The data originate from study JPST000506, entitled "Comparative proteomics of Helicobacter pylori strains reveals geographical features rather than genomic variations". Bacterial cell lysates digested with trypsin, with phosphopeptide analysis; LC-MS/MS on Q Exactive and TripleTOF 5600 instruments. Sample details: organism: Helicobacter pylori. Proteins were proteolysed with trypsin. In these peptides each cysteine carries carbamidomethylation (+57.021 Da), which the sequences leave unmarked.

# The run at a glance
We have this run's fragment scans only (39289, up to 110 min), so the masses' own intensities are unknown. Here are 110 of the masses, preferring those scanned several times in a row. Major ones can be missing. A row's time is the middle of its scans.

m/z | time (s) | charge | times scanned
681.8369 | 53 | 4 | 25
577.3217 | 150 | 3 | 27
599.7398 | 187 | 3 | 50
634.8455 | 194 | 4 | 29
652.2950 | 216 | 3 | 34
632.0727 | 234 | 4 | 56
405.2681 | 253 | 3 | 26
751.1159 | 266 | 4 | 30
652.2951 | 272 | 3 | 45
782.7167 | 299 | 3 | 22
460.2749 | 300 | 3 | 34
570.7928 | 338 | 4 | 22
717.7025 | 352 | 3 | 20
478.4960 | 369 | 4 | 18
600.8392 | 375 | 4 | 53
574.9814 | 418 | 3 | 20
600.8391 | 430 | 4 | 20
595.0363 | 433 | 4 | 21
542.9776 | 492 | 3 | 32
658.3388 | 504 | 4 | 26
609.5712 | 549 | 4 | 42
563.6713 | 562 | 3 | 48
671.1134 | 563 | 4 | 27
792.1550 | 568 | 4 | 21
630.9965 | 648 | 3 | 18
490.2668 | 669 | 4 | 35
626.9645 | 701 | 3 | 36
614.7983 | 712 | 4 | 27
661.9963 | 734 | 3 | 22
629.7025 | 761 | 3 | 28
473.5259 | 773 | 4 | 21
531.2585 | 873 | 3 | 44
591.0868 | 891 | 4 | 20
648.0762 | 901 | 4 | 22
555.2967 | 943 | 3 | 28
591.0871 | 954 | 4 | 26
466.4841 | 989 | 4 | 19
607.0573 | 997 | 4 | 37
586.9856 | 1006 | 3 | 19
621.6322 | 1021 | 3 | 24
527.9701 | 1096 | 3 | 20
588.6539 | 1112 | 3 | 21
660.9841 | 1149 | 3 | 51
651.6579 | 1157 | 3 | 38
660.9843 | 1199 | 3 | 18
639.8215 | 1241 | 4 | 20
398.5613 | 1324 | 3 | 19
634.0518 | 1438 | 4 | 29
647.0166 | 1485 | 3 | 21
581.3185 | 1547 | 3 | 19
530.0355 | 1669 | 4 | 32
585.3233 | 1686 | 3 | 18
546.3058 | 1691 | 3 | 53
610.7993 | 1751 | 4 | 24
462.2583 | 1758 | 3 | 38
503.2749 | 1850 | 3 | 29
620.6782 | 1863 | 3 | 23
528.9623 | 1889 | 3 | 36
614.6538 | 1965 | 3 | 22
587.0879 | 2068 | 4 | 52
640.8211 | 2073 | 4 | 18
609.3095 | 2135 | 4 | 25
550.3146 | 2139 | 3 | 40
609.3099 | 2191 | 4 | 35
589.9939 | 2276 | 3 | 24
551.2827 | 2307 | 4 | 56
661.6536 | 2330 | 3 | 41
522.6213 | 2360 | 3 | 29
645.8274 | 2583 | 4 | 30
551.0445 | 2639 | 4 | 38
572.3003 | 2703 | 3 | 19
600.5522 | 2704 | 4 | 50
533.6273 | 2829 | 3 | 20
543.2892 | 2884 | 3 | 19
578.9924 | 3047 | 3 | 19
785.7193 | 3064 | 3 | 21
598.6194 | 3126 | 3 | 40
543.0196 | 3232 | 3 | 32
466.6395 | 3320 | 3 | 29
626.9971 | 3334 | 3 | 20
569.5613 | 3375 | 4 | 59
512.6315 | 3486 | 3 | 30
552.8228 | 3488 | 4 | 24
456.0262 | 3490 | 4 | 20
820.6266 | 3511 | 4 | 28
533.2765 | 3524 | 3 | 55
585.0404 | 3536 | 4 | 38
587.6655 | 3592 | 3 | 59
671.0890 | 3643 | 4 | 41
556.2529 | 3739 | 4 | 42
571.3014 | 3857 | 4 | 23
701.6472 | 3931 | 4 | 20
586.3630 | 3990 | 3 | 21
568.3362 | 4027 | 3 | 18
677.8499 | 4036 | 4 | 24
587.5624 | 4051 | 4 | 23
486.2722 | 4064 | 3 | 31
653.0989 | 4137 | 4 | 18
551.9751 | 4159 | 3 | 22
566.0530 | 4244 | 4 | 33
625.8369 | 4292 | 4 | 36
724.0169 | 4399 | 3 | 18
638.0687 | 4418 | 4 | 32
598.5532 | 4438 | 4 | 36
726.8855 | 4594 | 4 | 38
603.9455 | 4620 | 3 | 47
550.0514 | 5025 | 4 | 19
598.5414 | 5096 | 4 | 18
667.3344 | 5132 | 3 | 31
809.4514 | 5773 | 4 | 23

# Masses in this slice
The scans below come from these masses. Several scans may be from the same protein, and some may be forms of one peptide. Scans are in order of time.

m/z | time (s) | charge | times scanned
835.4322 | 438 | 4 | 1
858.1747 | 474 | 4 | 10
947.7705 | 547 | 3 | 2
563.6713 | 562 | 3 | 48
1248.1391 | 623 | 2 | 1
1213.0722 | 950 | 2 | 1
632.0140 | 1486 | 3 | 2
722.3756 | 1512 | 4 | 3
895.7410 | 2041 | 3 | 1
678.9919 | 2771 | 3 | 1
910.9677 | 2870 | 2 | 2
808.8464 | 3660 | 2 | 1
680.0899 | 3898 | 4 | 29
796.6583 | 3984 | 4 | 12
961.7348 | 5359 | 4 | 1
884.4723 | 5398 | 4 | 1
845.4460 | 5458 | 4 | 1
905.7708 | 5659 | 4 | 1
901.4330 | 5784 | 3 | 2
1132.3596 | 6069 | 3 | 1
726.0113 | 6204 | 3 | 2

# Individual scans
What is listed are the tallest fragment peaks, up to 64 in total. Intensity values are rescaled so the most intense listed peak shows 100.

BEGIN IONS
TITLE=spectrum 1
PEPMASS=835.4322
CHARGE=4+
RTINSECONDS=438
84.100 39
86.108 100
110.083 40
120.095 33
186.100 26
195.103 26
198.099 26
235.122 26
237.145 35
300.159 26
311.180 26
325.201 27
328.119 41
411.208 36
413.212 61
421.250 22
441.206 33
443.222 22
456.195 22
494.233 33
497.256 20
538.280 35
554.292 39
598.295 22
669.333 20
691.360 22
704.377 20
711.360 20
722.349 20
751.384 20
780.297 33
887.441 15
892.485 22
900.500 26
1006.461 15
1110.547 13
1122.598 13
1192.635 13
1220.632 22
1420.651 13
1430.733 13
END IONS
Likeliest peptide: no reliable match

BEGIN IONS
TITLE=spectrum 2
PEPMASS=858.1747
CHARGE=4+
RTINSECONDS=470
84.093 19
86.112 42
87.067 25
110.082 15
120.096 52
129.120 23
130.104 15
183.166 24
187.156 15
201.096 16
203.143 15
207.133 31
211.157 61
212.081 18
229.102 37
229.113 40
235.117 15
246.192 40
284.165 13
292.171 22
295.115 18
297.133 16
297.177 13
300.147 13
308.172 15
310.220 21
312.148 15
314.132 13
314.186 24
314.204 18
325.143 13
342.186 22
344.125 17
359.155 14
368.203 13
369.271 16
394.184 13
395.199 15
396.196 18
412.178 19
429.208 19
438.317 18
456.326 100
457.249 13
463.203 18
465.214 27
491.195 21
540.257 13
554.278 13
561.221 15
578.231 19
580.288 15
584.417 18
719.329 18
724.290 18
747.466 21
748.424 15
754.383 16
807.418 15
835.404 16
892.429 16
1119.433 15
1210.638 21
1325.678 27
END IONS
Likeliest peptide: GGNIETLSVGNAAVMSFNNDIDSATGFYKPLVK
P(correct): 0.60
Other possibilities: none
Source protein: a variant or close relative of Vacuolating cytotoxin autotransporter (vacA, A0A286P1C3), if the peptide is right
Peak labels: 456.326 (y4); 246.192 (y2); 229.102 (b3); 465.214 (internal VMSF); 1325.678 (y12); 314.186 (a4); 342.186 (b4); 1210.638 (y11); 310.220 (internal PLV); 747.466 (y6); 491.195 (internal FNND); 438.317 (y4-H2O); 463.203 (internal SFNN); 584.417 (y5); 344.125 (internal NND); 754.383 (b8-H2O); 201.096 (a3); 325.143 (b4-NH3); 554.278 (b6-H2O)

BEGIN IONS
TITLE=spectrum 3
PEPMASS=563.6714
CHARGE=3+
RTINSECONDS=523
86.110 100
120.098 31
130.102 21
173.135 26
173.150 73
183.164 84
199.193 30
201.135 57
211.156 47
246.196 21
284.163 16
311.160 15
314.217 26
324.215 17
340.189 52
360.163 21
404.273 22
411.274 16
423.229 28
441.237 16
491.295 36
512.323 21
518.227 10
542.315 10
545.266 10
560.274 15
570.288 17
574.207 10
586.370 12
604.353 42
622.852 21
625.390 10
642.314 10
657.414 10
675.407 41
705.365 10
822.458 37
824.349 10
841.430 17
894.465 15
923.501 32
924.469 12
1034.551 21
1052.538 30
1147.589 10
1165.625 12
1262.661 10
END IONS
Likeliest peptide: LSLDILLIDEILYR
P(correct): 0.60
Other possibilities: none
Source protein: Uncharacterized MscS family protein HP_0415 (HP_0415, O25170), if the peptide is right
Peak labels: 675.407 (y5-H2O); 314.217 (b3); 1034.551 (y8); 542.315 (b5)

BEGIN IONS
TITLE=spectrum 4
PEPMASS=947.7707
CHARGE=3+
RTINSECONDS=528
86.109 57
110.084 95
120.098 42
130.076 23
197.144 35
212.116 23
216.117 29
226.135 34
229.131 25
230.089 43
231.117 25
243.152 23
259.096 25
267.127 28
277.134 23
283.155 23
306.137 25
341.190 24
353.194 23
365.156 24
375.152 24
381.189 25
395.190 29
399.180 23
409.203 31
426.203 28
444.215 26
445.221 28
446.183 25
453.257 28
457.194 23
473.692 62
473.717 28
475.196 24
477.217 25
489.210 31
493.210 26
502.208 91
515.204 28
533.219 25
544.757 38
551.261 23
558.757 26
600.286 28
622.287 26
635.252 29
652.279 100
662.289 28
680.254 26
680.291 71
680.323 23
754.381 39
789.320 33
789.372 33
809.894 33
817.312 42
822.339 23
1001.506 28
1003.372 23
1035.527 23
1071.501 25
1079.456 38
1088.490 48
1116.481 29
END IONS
Likeliest peptide: RCESFHEGLTWSQVEIQFESMIK
P(correct): 0.90
Other possibilities: none
Source protein: Polyisoprenoid-binding protein (DD751_01905, A0A1V3AAV3)
Peak labels: 652.279 (a5); 502.208 (b8(2+)); 680.291 (b5); 473.692 (b7(2+)); 1088.490 (a9); 817.312 (b6); 754.381 (y6); 1116.481 (b9); 515.204 (b4-H2O); 600.286 (b10-H2O(2+)); 662.289 (b5-H2O); 493.210 (b8-H2O(2+)); 444.215 (internal SQVE); 558.757 (b9(2+)); 231.117 (y4-NH3(2+)); 446.183 (b3); 533.219 (b4); 1003.372 (b8)

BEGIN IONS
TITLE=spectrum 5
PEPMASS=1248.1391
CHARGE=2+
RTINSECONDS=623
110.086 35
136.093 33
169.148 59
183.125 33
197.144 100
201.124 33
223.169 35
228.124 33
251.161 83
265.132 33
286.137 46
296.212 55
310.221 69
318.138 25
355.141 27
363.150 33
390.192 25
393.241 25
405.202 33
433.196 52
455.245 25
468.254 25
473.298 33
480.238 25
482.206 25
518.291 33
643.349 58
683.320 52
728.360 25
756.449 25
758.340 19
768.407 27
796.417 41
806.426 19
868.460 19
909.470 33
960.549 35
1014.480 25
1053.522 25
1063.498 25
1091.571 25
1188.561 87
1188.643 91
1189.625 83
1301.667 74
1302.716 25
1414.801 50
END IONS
Likeliest peptide: VPVIYEENHLLPMGFIHLAFR
P(correct): 0.90
Other possibilities: none
Source protein: Non-peptidase homolog YmxG (ymxG, O25371)
Peak labels: 1188.643 (y10); 1189.625 (y20-H2O(2+)); 1301.667 (y11); 643.349 (y5); 433.196 (internal PMGF); 1414.801 (y12); 960.549 (y8); 768.407 (b13(2+)); 455.245 (internal GFIH); 1063.498 (b9-H2O); 1091.571 (y9); 756.449 (y6)

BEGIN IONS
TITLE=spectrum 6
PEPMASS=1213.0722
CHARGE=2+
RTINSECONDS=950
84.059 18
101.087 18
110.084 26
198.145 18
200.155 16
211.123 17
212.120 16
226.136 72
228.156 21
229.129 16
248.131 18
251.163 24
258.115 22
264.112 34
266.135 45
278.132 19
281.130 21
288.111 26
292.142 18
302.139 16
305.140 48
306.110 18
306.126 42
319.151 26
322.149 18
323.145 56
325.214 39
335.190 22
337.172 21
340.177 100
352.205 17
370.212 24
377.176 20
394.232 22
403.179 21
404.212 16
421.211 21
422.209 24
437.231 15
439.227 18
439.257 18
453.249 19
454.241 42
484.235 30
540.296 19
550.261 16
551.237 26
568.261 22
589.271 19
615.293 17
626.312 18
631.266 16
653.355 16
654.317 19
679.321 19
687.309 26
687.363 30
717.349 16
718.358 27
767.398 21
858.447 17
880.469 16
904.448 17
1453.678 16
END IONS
Likeliest peptide: NPQVEQYLNSLTTHLHQAFGQ
P(correct): 0.90
Other possibilities: none
Source protein: a variant or close relative of NAD(P)H-dependent oxidoreductase (F7218_07480, A0A5M8VN75)
Peak labels: 323.145 (b3-NH3); 718.358 (y13-H2O(2+)); 551.237 (b5-NH3); 687.309 (y6); 422.209 (y4); 568.261 (b5); 421.211 (b4-H2O); 679.321 (b6-NH3); 322.149 (b3-H2O); 439.227 (b4); 550.261 (y5); 1453.678 (y13)

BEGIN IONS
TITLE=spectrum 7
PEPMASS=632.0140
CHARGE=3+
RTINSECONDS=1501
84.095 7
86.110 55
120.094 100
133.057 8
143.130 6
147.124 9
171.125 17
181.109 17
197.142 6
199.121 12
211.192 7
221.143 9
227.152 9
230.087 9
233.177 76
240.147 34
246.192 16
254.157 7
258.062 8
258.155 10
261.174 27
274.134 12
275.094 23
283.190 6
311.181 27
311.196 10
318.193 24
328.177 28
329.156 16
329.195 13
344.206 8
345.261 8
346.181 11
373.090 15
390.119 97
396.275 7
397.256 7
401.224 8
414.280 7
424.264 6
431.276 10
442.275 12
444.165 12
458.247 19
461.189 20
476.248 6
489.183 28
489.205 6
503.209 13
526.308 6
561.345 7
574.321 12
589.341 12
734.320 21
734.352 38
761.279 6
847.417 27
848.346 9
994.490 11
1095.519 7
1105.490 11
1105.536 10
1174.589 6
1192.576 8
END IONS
Likeliest peptide: FLGLSALPTFICNDVVK
P(correct): 0.99
Other possibilities: none
Source protein: NAD(P)H-dependent oxidoreductase (F7218_07480, A0A5M8VN75)
Peak labels: 734.352 (y6); 847.417 (y7); 318.193 (b3); 574.321 (y5); 589.341 (b6); 442.275 (y4-H2O); 994.490 (y8); 431.276 (b4); 345.261 (y3); 1192.576 (y10); 1095.519 (y9); 561.345 (a6); 1174.589 (y10-H2O)

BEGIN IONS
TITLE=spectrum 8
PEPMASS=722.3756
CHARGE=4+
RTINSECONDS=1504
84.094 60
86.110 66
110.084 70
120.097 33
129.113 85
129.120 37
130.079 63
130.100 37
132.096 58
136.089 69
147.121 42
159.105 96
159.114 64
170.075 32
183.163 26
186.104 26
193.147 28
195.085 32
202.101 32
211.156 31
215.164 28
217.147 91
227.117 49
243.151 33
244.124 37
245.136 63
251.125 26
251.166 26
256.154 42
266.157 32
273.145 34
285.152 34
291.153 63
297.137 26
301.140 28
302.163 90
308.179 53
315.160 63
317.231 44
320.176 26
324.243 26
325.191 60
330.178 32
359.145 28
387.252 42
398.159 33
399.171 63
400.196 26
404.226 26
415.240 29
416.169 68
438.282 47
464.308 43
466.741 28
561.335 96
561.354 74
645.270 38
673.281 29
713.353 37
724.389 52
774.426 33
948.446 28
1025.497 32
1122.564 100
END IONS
Likeliest peptide: NPIIIHYDAWWGAVKPWDYPFGLK
P(correct): 0.90
Other possibilities: none
Source protein: Glycosyltransferase family 8 protein (F7218_06430, A0A7K1P199)
Peak labels: 1122.564 (y9); 561.335 (y5); 159.114 (y3(2+)); 325.191 (b3); 724.389 (y6); 438.282 (b4); 317.231 (y3); 1025.497 (y8)

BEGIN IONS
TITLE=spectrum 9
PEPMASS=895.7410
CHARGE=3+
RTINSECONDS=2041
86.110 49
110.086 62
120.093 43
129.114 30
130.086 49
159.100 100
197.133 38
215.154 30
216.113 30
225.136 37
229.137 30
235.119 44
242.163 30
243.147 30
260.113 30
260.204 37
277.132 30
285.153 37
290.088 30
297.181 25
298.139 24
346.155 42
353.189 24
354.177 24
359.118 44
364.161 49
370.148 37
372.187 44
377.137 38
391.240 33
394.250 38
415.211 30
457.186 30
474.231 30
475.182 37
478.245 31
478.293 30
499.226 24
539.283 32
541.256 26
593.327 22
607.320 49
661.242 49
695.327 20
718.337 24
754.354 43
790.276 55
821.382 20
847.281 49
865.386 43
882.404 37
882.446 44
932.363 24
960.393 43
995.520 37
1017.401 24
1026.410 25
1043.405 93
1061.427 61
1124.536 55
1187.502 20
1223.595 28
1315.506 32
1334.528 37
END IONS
Relative to scan 4, the neutral mass is about 156.09 Da lighter. Moved by the same mass: that scan's b3 to 290.088 (b2 here), b8 to 847.281 (b7 here), b9 to 960.393 (b8 here).
Likeliest peptide: CESFHEGLTWSQVEIQFESMIK
P(correct): 0.99
Other possibilities: none
Source protein: Polyisoprenoid-binding protein (DD751_01905, A0A1V3AAV3)
Peak labels: 1043.405 (b9-H2O); 1061.427 (b9); 1124.536 (y9); 790.276 (b6); 661.242 (b5); 130.086 (y1-NH3); 607.320 (y5); 847.281 (b7); 882.446 (y7); 754.354 (y6); 865.386 (y7-NH3); 960.393 (b8); 260.204 (y2); 995.520 (y8); 1334.528 (b11); 391.240 (y3); 290.088 (b2); 1223.595 (y10)

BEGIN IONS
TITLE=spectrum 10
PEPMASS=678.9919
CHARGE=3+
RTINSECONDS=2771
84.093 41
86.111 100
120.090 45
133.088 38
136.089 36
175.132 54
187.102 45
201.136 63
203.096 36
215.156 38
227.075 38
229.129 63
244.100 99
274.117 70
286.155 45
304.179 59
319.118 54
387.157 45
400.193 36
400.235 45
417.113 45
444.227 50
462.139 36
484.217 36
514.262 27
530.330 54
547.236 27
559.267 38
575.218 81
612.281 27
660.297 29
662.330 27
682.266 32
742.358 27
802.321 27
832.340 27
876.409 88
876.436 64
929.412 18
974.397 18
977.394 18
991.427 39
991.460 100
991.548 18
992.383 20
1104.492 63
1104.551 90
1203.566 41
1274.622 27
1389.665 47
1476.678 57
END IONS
Likeliest peptide: GNNLCALSGCTTTNGQNPR
P(correct): 0.60
Other possibilities: none
Source protein: Hop family adhesin SabA (sabA, A0AAW8XHG9), if the peptide is right
Peak labels: 1476.678 (y14); 444.227 (y8(2+)); 286.155 (y5(2+)); 514.262 (y4)

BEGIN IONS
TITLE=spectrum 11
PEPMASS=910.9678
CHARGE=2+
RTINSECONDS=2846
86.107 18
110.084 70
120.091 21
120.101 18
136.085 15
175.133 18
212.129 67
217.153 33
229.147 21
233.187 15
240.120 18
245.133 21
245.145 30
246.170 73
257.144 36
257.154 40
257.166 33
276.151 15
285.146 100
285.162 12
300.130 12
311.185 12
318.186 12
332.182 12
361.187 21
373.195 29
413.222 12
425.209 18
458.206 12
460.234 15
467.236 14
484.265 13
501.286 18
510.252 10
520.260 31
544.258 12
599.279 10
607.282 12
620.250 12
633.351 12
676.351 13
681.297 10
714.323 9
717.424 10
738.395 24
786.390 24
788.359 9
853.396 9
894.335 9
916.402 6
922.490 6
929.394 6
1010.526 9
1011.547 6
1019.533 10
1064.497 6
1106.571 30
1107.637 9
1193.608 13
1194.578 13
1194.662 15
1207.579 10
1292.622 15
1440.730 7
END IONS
Likeliest peptide: HFPFVSPFQFILDAR
P(correct): 0.90
Other possibilities: none
Source protein: TonB-dependent receptor family protein (F7218_02790, A0A7K1NZE2)
Peak labels: 257.144 (a2); 1106.571 (y9); 361.187 (y3); 1193.608 (y10); 544.258 (b9(2+)); 788.359 (b13(2+))

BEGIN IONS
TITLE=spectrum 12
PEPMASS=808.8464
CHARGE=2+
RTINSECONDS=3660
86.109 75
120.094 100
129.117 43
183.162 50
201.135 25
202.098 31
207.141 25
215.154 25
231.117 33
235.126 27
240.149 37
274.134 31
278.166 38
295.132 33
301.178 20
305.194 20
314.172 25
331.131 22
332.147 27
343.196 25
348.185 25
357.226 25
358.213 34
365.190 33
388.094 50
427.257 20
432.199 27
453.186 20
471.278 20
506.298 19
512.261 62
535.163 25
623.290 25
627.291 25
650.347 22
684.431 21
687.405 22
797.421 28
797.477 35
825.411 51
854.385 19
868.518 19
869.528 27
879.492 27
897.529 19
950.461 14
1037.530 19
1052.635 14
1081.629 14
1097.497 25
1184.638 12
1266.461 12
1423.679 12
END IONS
Likeliest peptide: no peptide assigned

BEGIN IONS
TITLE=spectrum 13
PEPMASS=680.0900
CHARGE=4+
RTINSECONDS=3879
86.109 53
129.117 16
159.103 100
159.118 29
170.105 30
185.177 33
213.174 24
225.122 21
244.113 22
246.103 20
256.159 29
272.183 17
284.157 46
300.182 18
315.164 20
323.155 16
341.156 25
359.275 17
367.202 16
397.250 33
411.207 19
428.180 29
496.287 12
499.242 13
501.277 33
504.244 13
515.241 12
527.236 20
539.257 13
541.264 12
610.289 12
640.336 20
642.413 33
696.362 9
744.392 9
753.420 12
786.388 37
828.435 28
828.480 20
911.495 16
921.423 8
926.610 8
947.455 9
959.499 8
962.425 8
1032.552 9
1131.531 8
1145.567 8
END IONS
Likeliest peptide: IVSADATIWQM(ox)PGWWMGEPWIVK
P(correct): 0.85
Other possibilities: none
Source protein: NAD(P)H-dependent oxidoreductase (F7218_07480, A0A5M8VN75)
Peak labels: 642.413 (y5); 640.336 (b7-H2O); 828.480 (y7); 300.182 (b3); 359.275 (y3); 753.420 (b8-H2O); 959.499 (y8); 1145.567 (y9)

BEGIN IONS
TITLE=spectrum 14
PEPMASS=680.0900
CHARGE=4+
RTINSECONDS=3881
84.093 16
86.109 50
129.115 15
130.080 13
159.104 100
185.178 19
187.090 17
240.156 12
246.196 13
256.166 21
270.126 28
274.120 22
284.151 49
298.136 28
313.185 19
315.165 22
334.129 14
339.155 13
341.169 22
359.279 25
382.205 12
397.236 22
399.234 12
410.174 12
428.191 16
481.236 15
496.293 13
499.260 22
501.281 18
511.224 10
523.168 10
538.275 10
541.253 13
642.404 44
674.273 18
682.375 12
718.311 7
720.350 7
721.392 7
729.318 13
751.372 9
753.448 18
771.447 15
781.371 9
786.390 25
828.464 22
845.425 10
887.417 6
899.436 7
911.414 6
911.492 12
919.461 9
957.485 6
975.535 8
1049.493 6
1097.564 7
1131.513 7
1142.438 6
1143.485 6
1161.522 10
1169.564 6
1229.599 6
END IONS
The same precursor as scan 13 and at about the same time. A modification may sit on another residue here, which would move the fragments between the two sites. The peaks in common include scan 13's y3, y5 and y7.
Likeliest peptide: IVSADATIWQMPGWWM(ox)GEPWIVK
P(correct): 0.85
Other possibilities: none
Source protein: NAD(P)H-dependent oxidoreductase (F7218_07480, A0A5M8VN75)
Peak labels: 642.404 (y5); 359.279 (y3); 828.464 (y7); 313.185 (y5-NH3(2+)); 753.448 (y6-H2O); 771.447 (b8); 751.372 (y12(2+)); 975.535 (y8); 957.485 (b9)

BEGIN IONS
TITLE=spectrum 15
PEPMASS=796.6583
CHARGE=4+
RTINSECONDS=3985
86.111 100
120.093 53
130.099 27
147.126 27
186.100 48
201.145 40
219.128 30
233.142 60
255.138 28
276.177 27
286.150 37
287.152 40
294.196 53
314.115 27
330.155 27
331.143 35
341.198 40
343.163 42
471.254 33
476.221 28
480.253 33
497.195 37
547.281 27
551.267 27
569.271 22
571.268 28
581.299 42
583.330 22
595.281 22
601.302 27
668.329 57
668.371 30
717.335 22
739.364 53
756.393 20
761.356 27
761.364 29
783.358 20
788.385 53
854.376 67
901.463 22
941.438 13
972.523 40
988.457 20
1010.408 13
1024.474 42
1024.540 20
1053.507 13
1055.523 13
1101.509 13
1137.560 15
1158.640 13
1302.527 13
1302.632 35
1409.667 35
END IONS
Likeliest peptide: AIGPYSQAIATNDLVFVSGQLGIDATTGEFK
P(correct): 0.60
Other possibilities: none
Source protein: a variant or close relative of RidA family protein (F7218_04450, A0A0L0PCU3), if the peptide is right
Peak labels: 788.385 (b8); 581.299 (y5); 972.523 (b10); 1302.632 (b13); 480.253 (y4); 571.268 (b6-H2O); 717.335 (b7); 901.463 (b9); 1055.523 (b11-H2O)

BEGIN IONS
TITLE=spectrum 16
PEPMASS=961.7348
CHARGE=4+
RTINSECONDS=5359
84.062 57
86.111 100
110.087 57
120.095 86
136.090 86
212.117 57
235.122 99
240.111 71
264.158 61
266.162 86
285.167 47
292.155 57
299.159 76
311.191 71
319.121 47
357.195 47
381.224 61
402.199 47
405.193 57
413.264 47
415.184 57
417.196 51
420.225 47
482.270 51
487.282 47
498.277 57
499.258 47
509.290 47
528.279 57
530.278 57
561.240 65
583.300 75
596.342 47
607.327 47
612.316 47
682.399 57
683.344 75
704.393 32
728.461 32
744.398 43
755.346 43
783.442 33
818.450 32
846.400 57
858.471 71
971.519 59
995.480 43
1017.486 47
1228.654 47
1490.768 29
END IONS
Likeliest peptide: no confident match

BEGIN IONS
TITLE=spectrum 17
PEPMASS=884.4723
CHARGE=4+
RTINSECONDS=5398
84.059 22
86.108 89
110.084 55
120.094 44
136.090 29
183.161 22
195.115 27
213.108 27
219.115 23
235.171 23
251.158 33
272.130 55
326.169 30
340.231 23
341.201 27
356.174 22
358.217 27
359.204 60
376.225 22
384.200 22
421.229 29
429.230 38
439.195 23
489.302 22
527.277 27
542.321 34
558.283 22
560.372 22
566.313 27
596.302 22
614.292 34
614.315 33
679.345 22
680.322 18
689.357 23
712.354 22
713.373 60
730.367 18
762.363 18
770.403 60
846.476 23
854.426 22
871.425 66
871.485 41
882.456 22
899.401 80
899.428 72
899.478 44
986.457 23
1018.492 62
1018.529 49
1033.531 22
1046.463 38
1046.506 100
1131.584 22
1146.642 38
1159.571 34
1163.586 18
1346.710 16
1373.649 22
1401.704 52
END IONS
Likeliest peptide: RCPISVGEFIIEWIHITHSIIDSSALAIQTK
P(correct): 0.90
Other possibilities: none
Source protein: Ribonuclease J (rnj, Q9ZJI6)
Peak labels: 1046.506 (b9); 899.428 (b8); 770.403 (b7); 359.204 (y3-NH3); 713.373 (b6); 1401.704 (b12); 429.230 (internal SIID); 1146.642 (y11); 542.321 (y5-H2O); 1159.571 (b10); 614.315 (b5); 527.277 (b4); 358.217 (y3-H2O); 489.302 (y4); 376.225 (y3); 596.302 (b5-H2O); 1033.531 (y10); 1131.584 (a10); 730.367 (b18(3+)); 1346.710 (y13)

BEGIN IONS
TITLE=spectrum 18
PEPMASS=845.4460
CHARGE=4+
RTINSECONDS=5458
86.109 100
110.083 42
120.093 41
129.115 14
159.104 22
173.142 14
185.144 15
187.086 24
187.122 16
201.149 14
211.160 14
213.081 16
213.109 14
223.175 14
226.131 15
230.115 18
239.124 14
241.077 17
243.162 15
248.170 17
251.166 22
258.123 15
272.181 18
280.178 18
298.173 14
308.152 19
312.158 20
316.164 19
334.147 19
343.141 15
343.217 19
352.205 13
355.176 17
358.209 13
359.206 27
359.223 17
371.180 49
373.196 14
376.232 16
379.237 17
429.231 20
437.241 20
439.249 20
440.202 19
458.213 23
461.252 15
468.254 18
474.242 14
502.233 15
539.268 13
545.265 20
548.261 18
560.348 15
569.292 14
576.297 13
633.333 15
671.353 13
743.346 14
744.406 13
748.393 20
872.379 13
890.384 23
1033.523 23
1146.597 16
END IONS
Compared with scan 17, this peptide measures about 156.11 Da lighter. Shared peaks include that scan's y3 and y10. Shifted by that mass: that scan's b4 to 371.180 (b3 here), b5 to 458.213 (b4 here), b9 to 890.384 (b8 here).
Likeliest peptide: CPISVGEFIIEWIHITHSIIDSSALAIQTK
P(correct): 0.90
Other possibilities: none
Source protein: Ribonuclease J (rnj, Q9ZJI6)
Peak labels: 371.180 (b3); 359.206 (y3-NH3); 458.213 (b4); 890.384 (b8); 1033.523 (y10); 437.241 (internal WIH); 440.202 (b4-H2O); 334.147 (internal GEF); 248.170 (y2); 376.232 (y3); 1146.597 (y11); 560.348 (y5); 743.346 (b7); 539.268 (b5-H2O); 358.209 (y3-H2O); 352.205 (internal HIT); 872.379 (b8-H2O)

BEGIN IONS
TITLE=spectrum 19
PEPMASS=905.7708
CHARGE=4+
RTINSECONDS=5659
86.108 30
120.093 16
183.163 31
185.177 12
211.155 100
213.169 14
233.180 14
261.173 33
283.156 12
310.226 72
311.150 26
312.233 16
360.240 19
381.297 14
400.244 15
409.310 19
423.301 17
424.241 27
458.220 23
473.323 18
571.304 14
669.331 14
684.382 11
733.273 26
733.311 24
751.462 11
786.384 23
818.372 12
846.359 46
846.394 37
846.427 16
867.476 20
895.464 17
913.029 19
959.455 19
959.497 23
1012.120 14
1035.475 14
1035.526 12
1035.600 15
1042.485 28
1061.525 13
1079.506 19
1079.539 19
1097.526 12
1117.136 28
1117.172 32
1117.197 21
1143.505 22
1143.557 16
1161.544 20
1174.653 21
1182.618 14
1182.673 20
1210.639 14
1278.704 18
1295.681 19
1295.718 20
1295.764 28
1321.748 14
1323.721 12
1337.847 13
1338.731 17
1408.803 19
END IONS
Likeliest peptide: (ac)-M(ox)GQTKEIITTLLPLVVLFLIFYFLIVRPQR
P(correct): 0.90
Other possibilities: none
Source protein: a variant or close relative of Sec translocon accessory complex subunit YajC (yajC, O26075)
Peak labels: 846.394 (b7); 1042.485 (b9-H2O); 733.311 (b6); 959.497 (b8); 1117.197 (y18(2+)); 1174.653 (y9-NH3); 1161.544 (b10); 913.029 (y14(2+)); 1338.731 (y10); 1143.557 (b10-H2O); 400.244 (y3); 1012.120 (y16(2+)); 1210.639 (b11-CH4SO); 1321.748 (y10-NH3); 1323.721 (b12-CH4SO); 751.462 (y6-NH3)

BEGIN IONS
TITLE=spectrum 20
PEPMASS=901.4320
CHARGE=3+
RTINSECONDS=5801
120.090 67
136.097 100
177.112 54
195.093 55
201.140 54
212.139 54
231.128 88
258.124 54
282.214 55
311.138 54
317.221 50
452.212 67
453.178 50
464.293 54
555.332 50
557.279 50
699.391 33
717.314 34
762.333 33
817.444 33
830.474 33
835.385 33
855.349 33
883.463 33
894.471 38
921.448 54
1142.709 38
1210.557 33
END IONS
Likeliest peptide: unknown

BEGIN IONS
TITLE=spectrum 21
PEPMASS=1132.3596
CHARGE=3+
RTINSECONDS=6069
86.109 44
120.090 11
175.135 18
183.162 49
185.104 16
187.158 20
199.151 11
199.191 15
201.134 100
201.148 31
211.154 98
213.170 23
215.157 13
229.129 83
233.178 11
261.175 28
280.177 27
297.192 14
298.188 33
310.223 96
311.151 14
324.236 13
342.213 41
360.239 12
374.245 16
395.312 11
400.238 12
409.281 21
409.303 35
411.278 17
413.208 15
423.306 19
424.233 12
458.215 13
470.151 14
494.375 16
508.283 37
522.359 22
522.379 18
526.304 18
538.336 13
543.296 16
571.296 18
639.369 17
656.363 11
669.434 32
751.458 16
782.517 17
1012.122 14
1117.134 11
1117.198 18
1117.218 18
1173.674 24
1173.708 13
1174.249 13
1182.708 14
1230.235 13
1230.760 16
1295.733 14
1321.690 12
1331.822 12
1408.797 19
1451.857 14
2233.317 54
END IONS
Likeliest peptide: GQIKDILTTLLPLVVLLLIFYFLIVRPQR
P(correct): 0.60
Other possibilities: none
Source protein: a variant or close relative of Sec translocon accessory complex subunit YajC (yajC, O26075), if the peptide is right
Peak labels: 751.458 (b7-NH3); 1451.857 (y11); 400.238 (y3); 1321.690 (y10-NH3)

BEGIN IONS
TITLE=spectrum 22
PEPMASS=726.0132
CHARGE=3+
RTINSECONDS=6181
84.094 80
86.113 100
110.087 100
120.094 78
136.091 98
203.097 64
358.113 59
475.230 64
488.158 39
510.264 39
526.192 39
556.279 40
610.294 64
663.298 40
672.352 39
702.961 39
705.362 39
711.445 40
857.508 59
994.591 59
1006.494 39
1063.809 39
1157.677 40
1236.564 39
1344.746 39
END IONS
Likeliest peptide: unidentified

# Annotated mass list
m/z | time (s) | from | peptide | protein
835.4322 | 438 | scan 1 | unknown | -
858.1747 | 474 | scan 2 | GGNIETLSVGNAAVMSFNNDIDSATGFYKPLVK (uncertain) | a variant or close relative of vacA, if the peptide is right
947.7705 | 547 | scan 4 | RCESFHEGLTWSQVEIQFESMIK | Polyisoprenoid-binding protein (A0A1V3AAV3)
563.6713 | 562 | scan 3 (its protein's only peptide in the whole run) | LSLDILLIDEILYR (uncertain) | HP_0415, if the peptide is right (rests on one peptide)
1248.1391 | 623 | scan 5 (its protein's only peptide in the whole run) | VPVIYEENHLLPMGFIHLAFR | ymxG (rests on one peptide)
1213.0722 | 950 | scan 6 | NPQVEQYLNSLTTHLHQAFGQ | a variant or close relative of NAD(P)H-dependent oxidoreductase (A0A5M8VN75)
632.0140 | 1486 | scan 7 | FLGLSALPTFICNDVVK | NAD(P)H-dependent oxidoreductase (A0A5M8VN75)
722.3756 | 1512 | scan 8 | NPIIIHYDAWWGAVKPWDYPFGLK | Glycosyltransferase family 8 protein (A0A7K1P199)
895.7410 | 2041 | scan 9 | CESFHEGLTWSQVEIQFESMIK | Polyisoprenoid-binding protein (A0A1V3AAV3)
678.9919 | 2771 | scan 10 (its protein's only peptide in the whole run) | GNNLCALSGCTTTNGQNPR (uncertain) | sabA, if the peptide is right (rests on one peptide)
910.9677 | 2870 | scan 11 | HFPFVSPFQFILDAR | TonB-dependent receptor family protein (A0A7K1NZE2)
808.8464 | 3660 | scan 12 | unknown | -
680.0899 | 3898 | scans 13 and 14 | IVSADATIWQMPGWWM(ox)GEPWIVK | NAD(P)H-dependent oxidoreductase (A0A5M8VN75)
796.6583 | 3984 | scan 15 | AIGPYSQAIATNDLVFVSGQLGIDATTGEFK (uncertain) | a variant or close relative of RidA family protein (A0A0L0PCU3), if the peptide is right
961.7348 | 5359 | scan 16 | unknown | -
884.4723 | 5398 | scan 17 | RCPISVGEFIIEWIHITHSIIDSSALAIQTK | rnj
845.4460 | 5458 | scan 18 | CPISVGEFIIEWIHITHSIIDSSALAIQTK | rnj
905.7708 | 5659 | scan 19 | (ac)-M(ox)GQTKEIITTLLPLVVLFLIFYFLIVRPQR | a variant or close relative of yajC
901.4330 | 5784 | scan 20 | unknown | -
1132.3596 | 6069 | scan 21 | GQIKDILTTLLPLVVLLLIFYFLIVRPQR (uncertain) | a variant or close relative of yajC, if the peptide is right
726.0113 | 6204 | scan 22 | unknown | -

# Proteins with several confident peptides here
- Scans 4 and 9: 2 peptides of Polyisoprenoid-binding protein (DD751_01905, A0A1V3AAV3). These scans cover residues 161-183 of its 184 residues.
- Scans 6, 7, 13 and 14: 3 peptides of NAD(P)H-dependent oxidoreductase (F7218_07480, A0A5M8VN75) or of its close relatives.
- Scans 17 and 18: 2 peptides of Ribonuclease J (rnj, Q9ZJI6). These scans cover residues 261-291 of its 692 residues.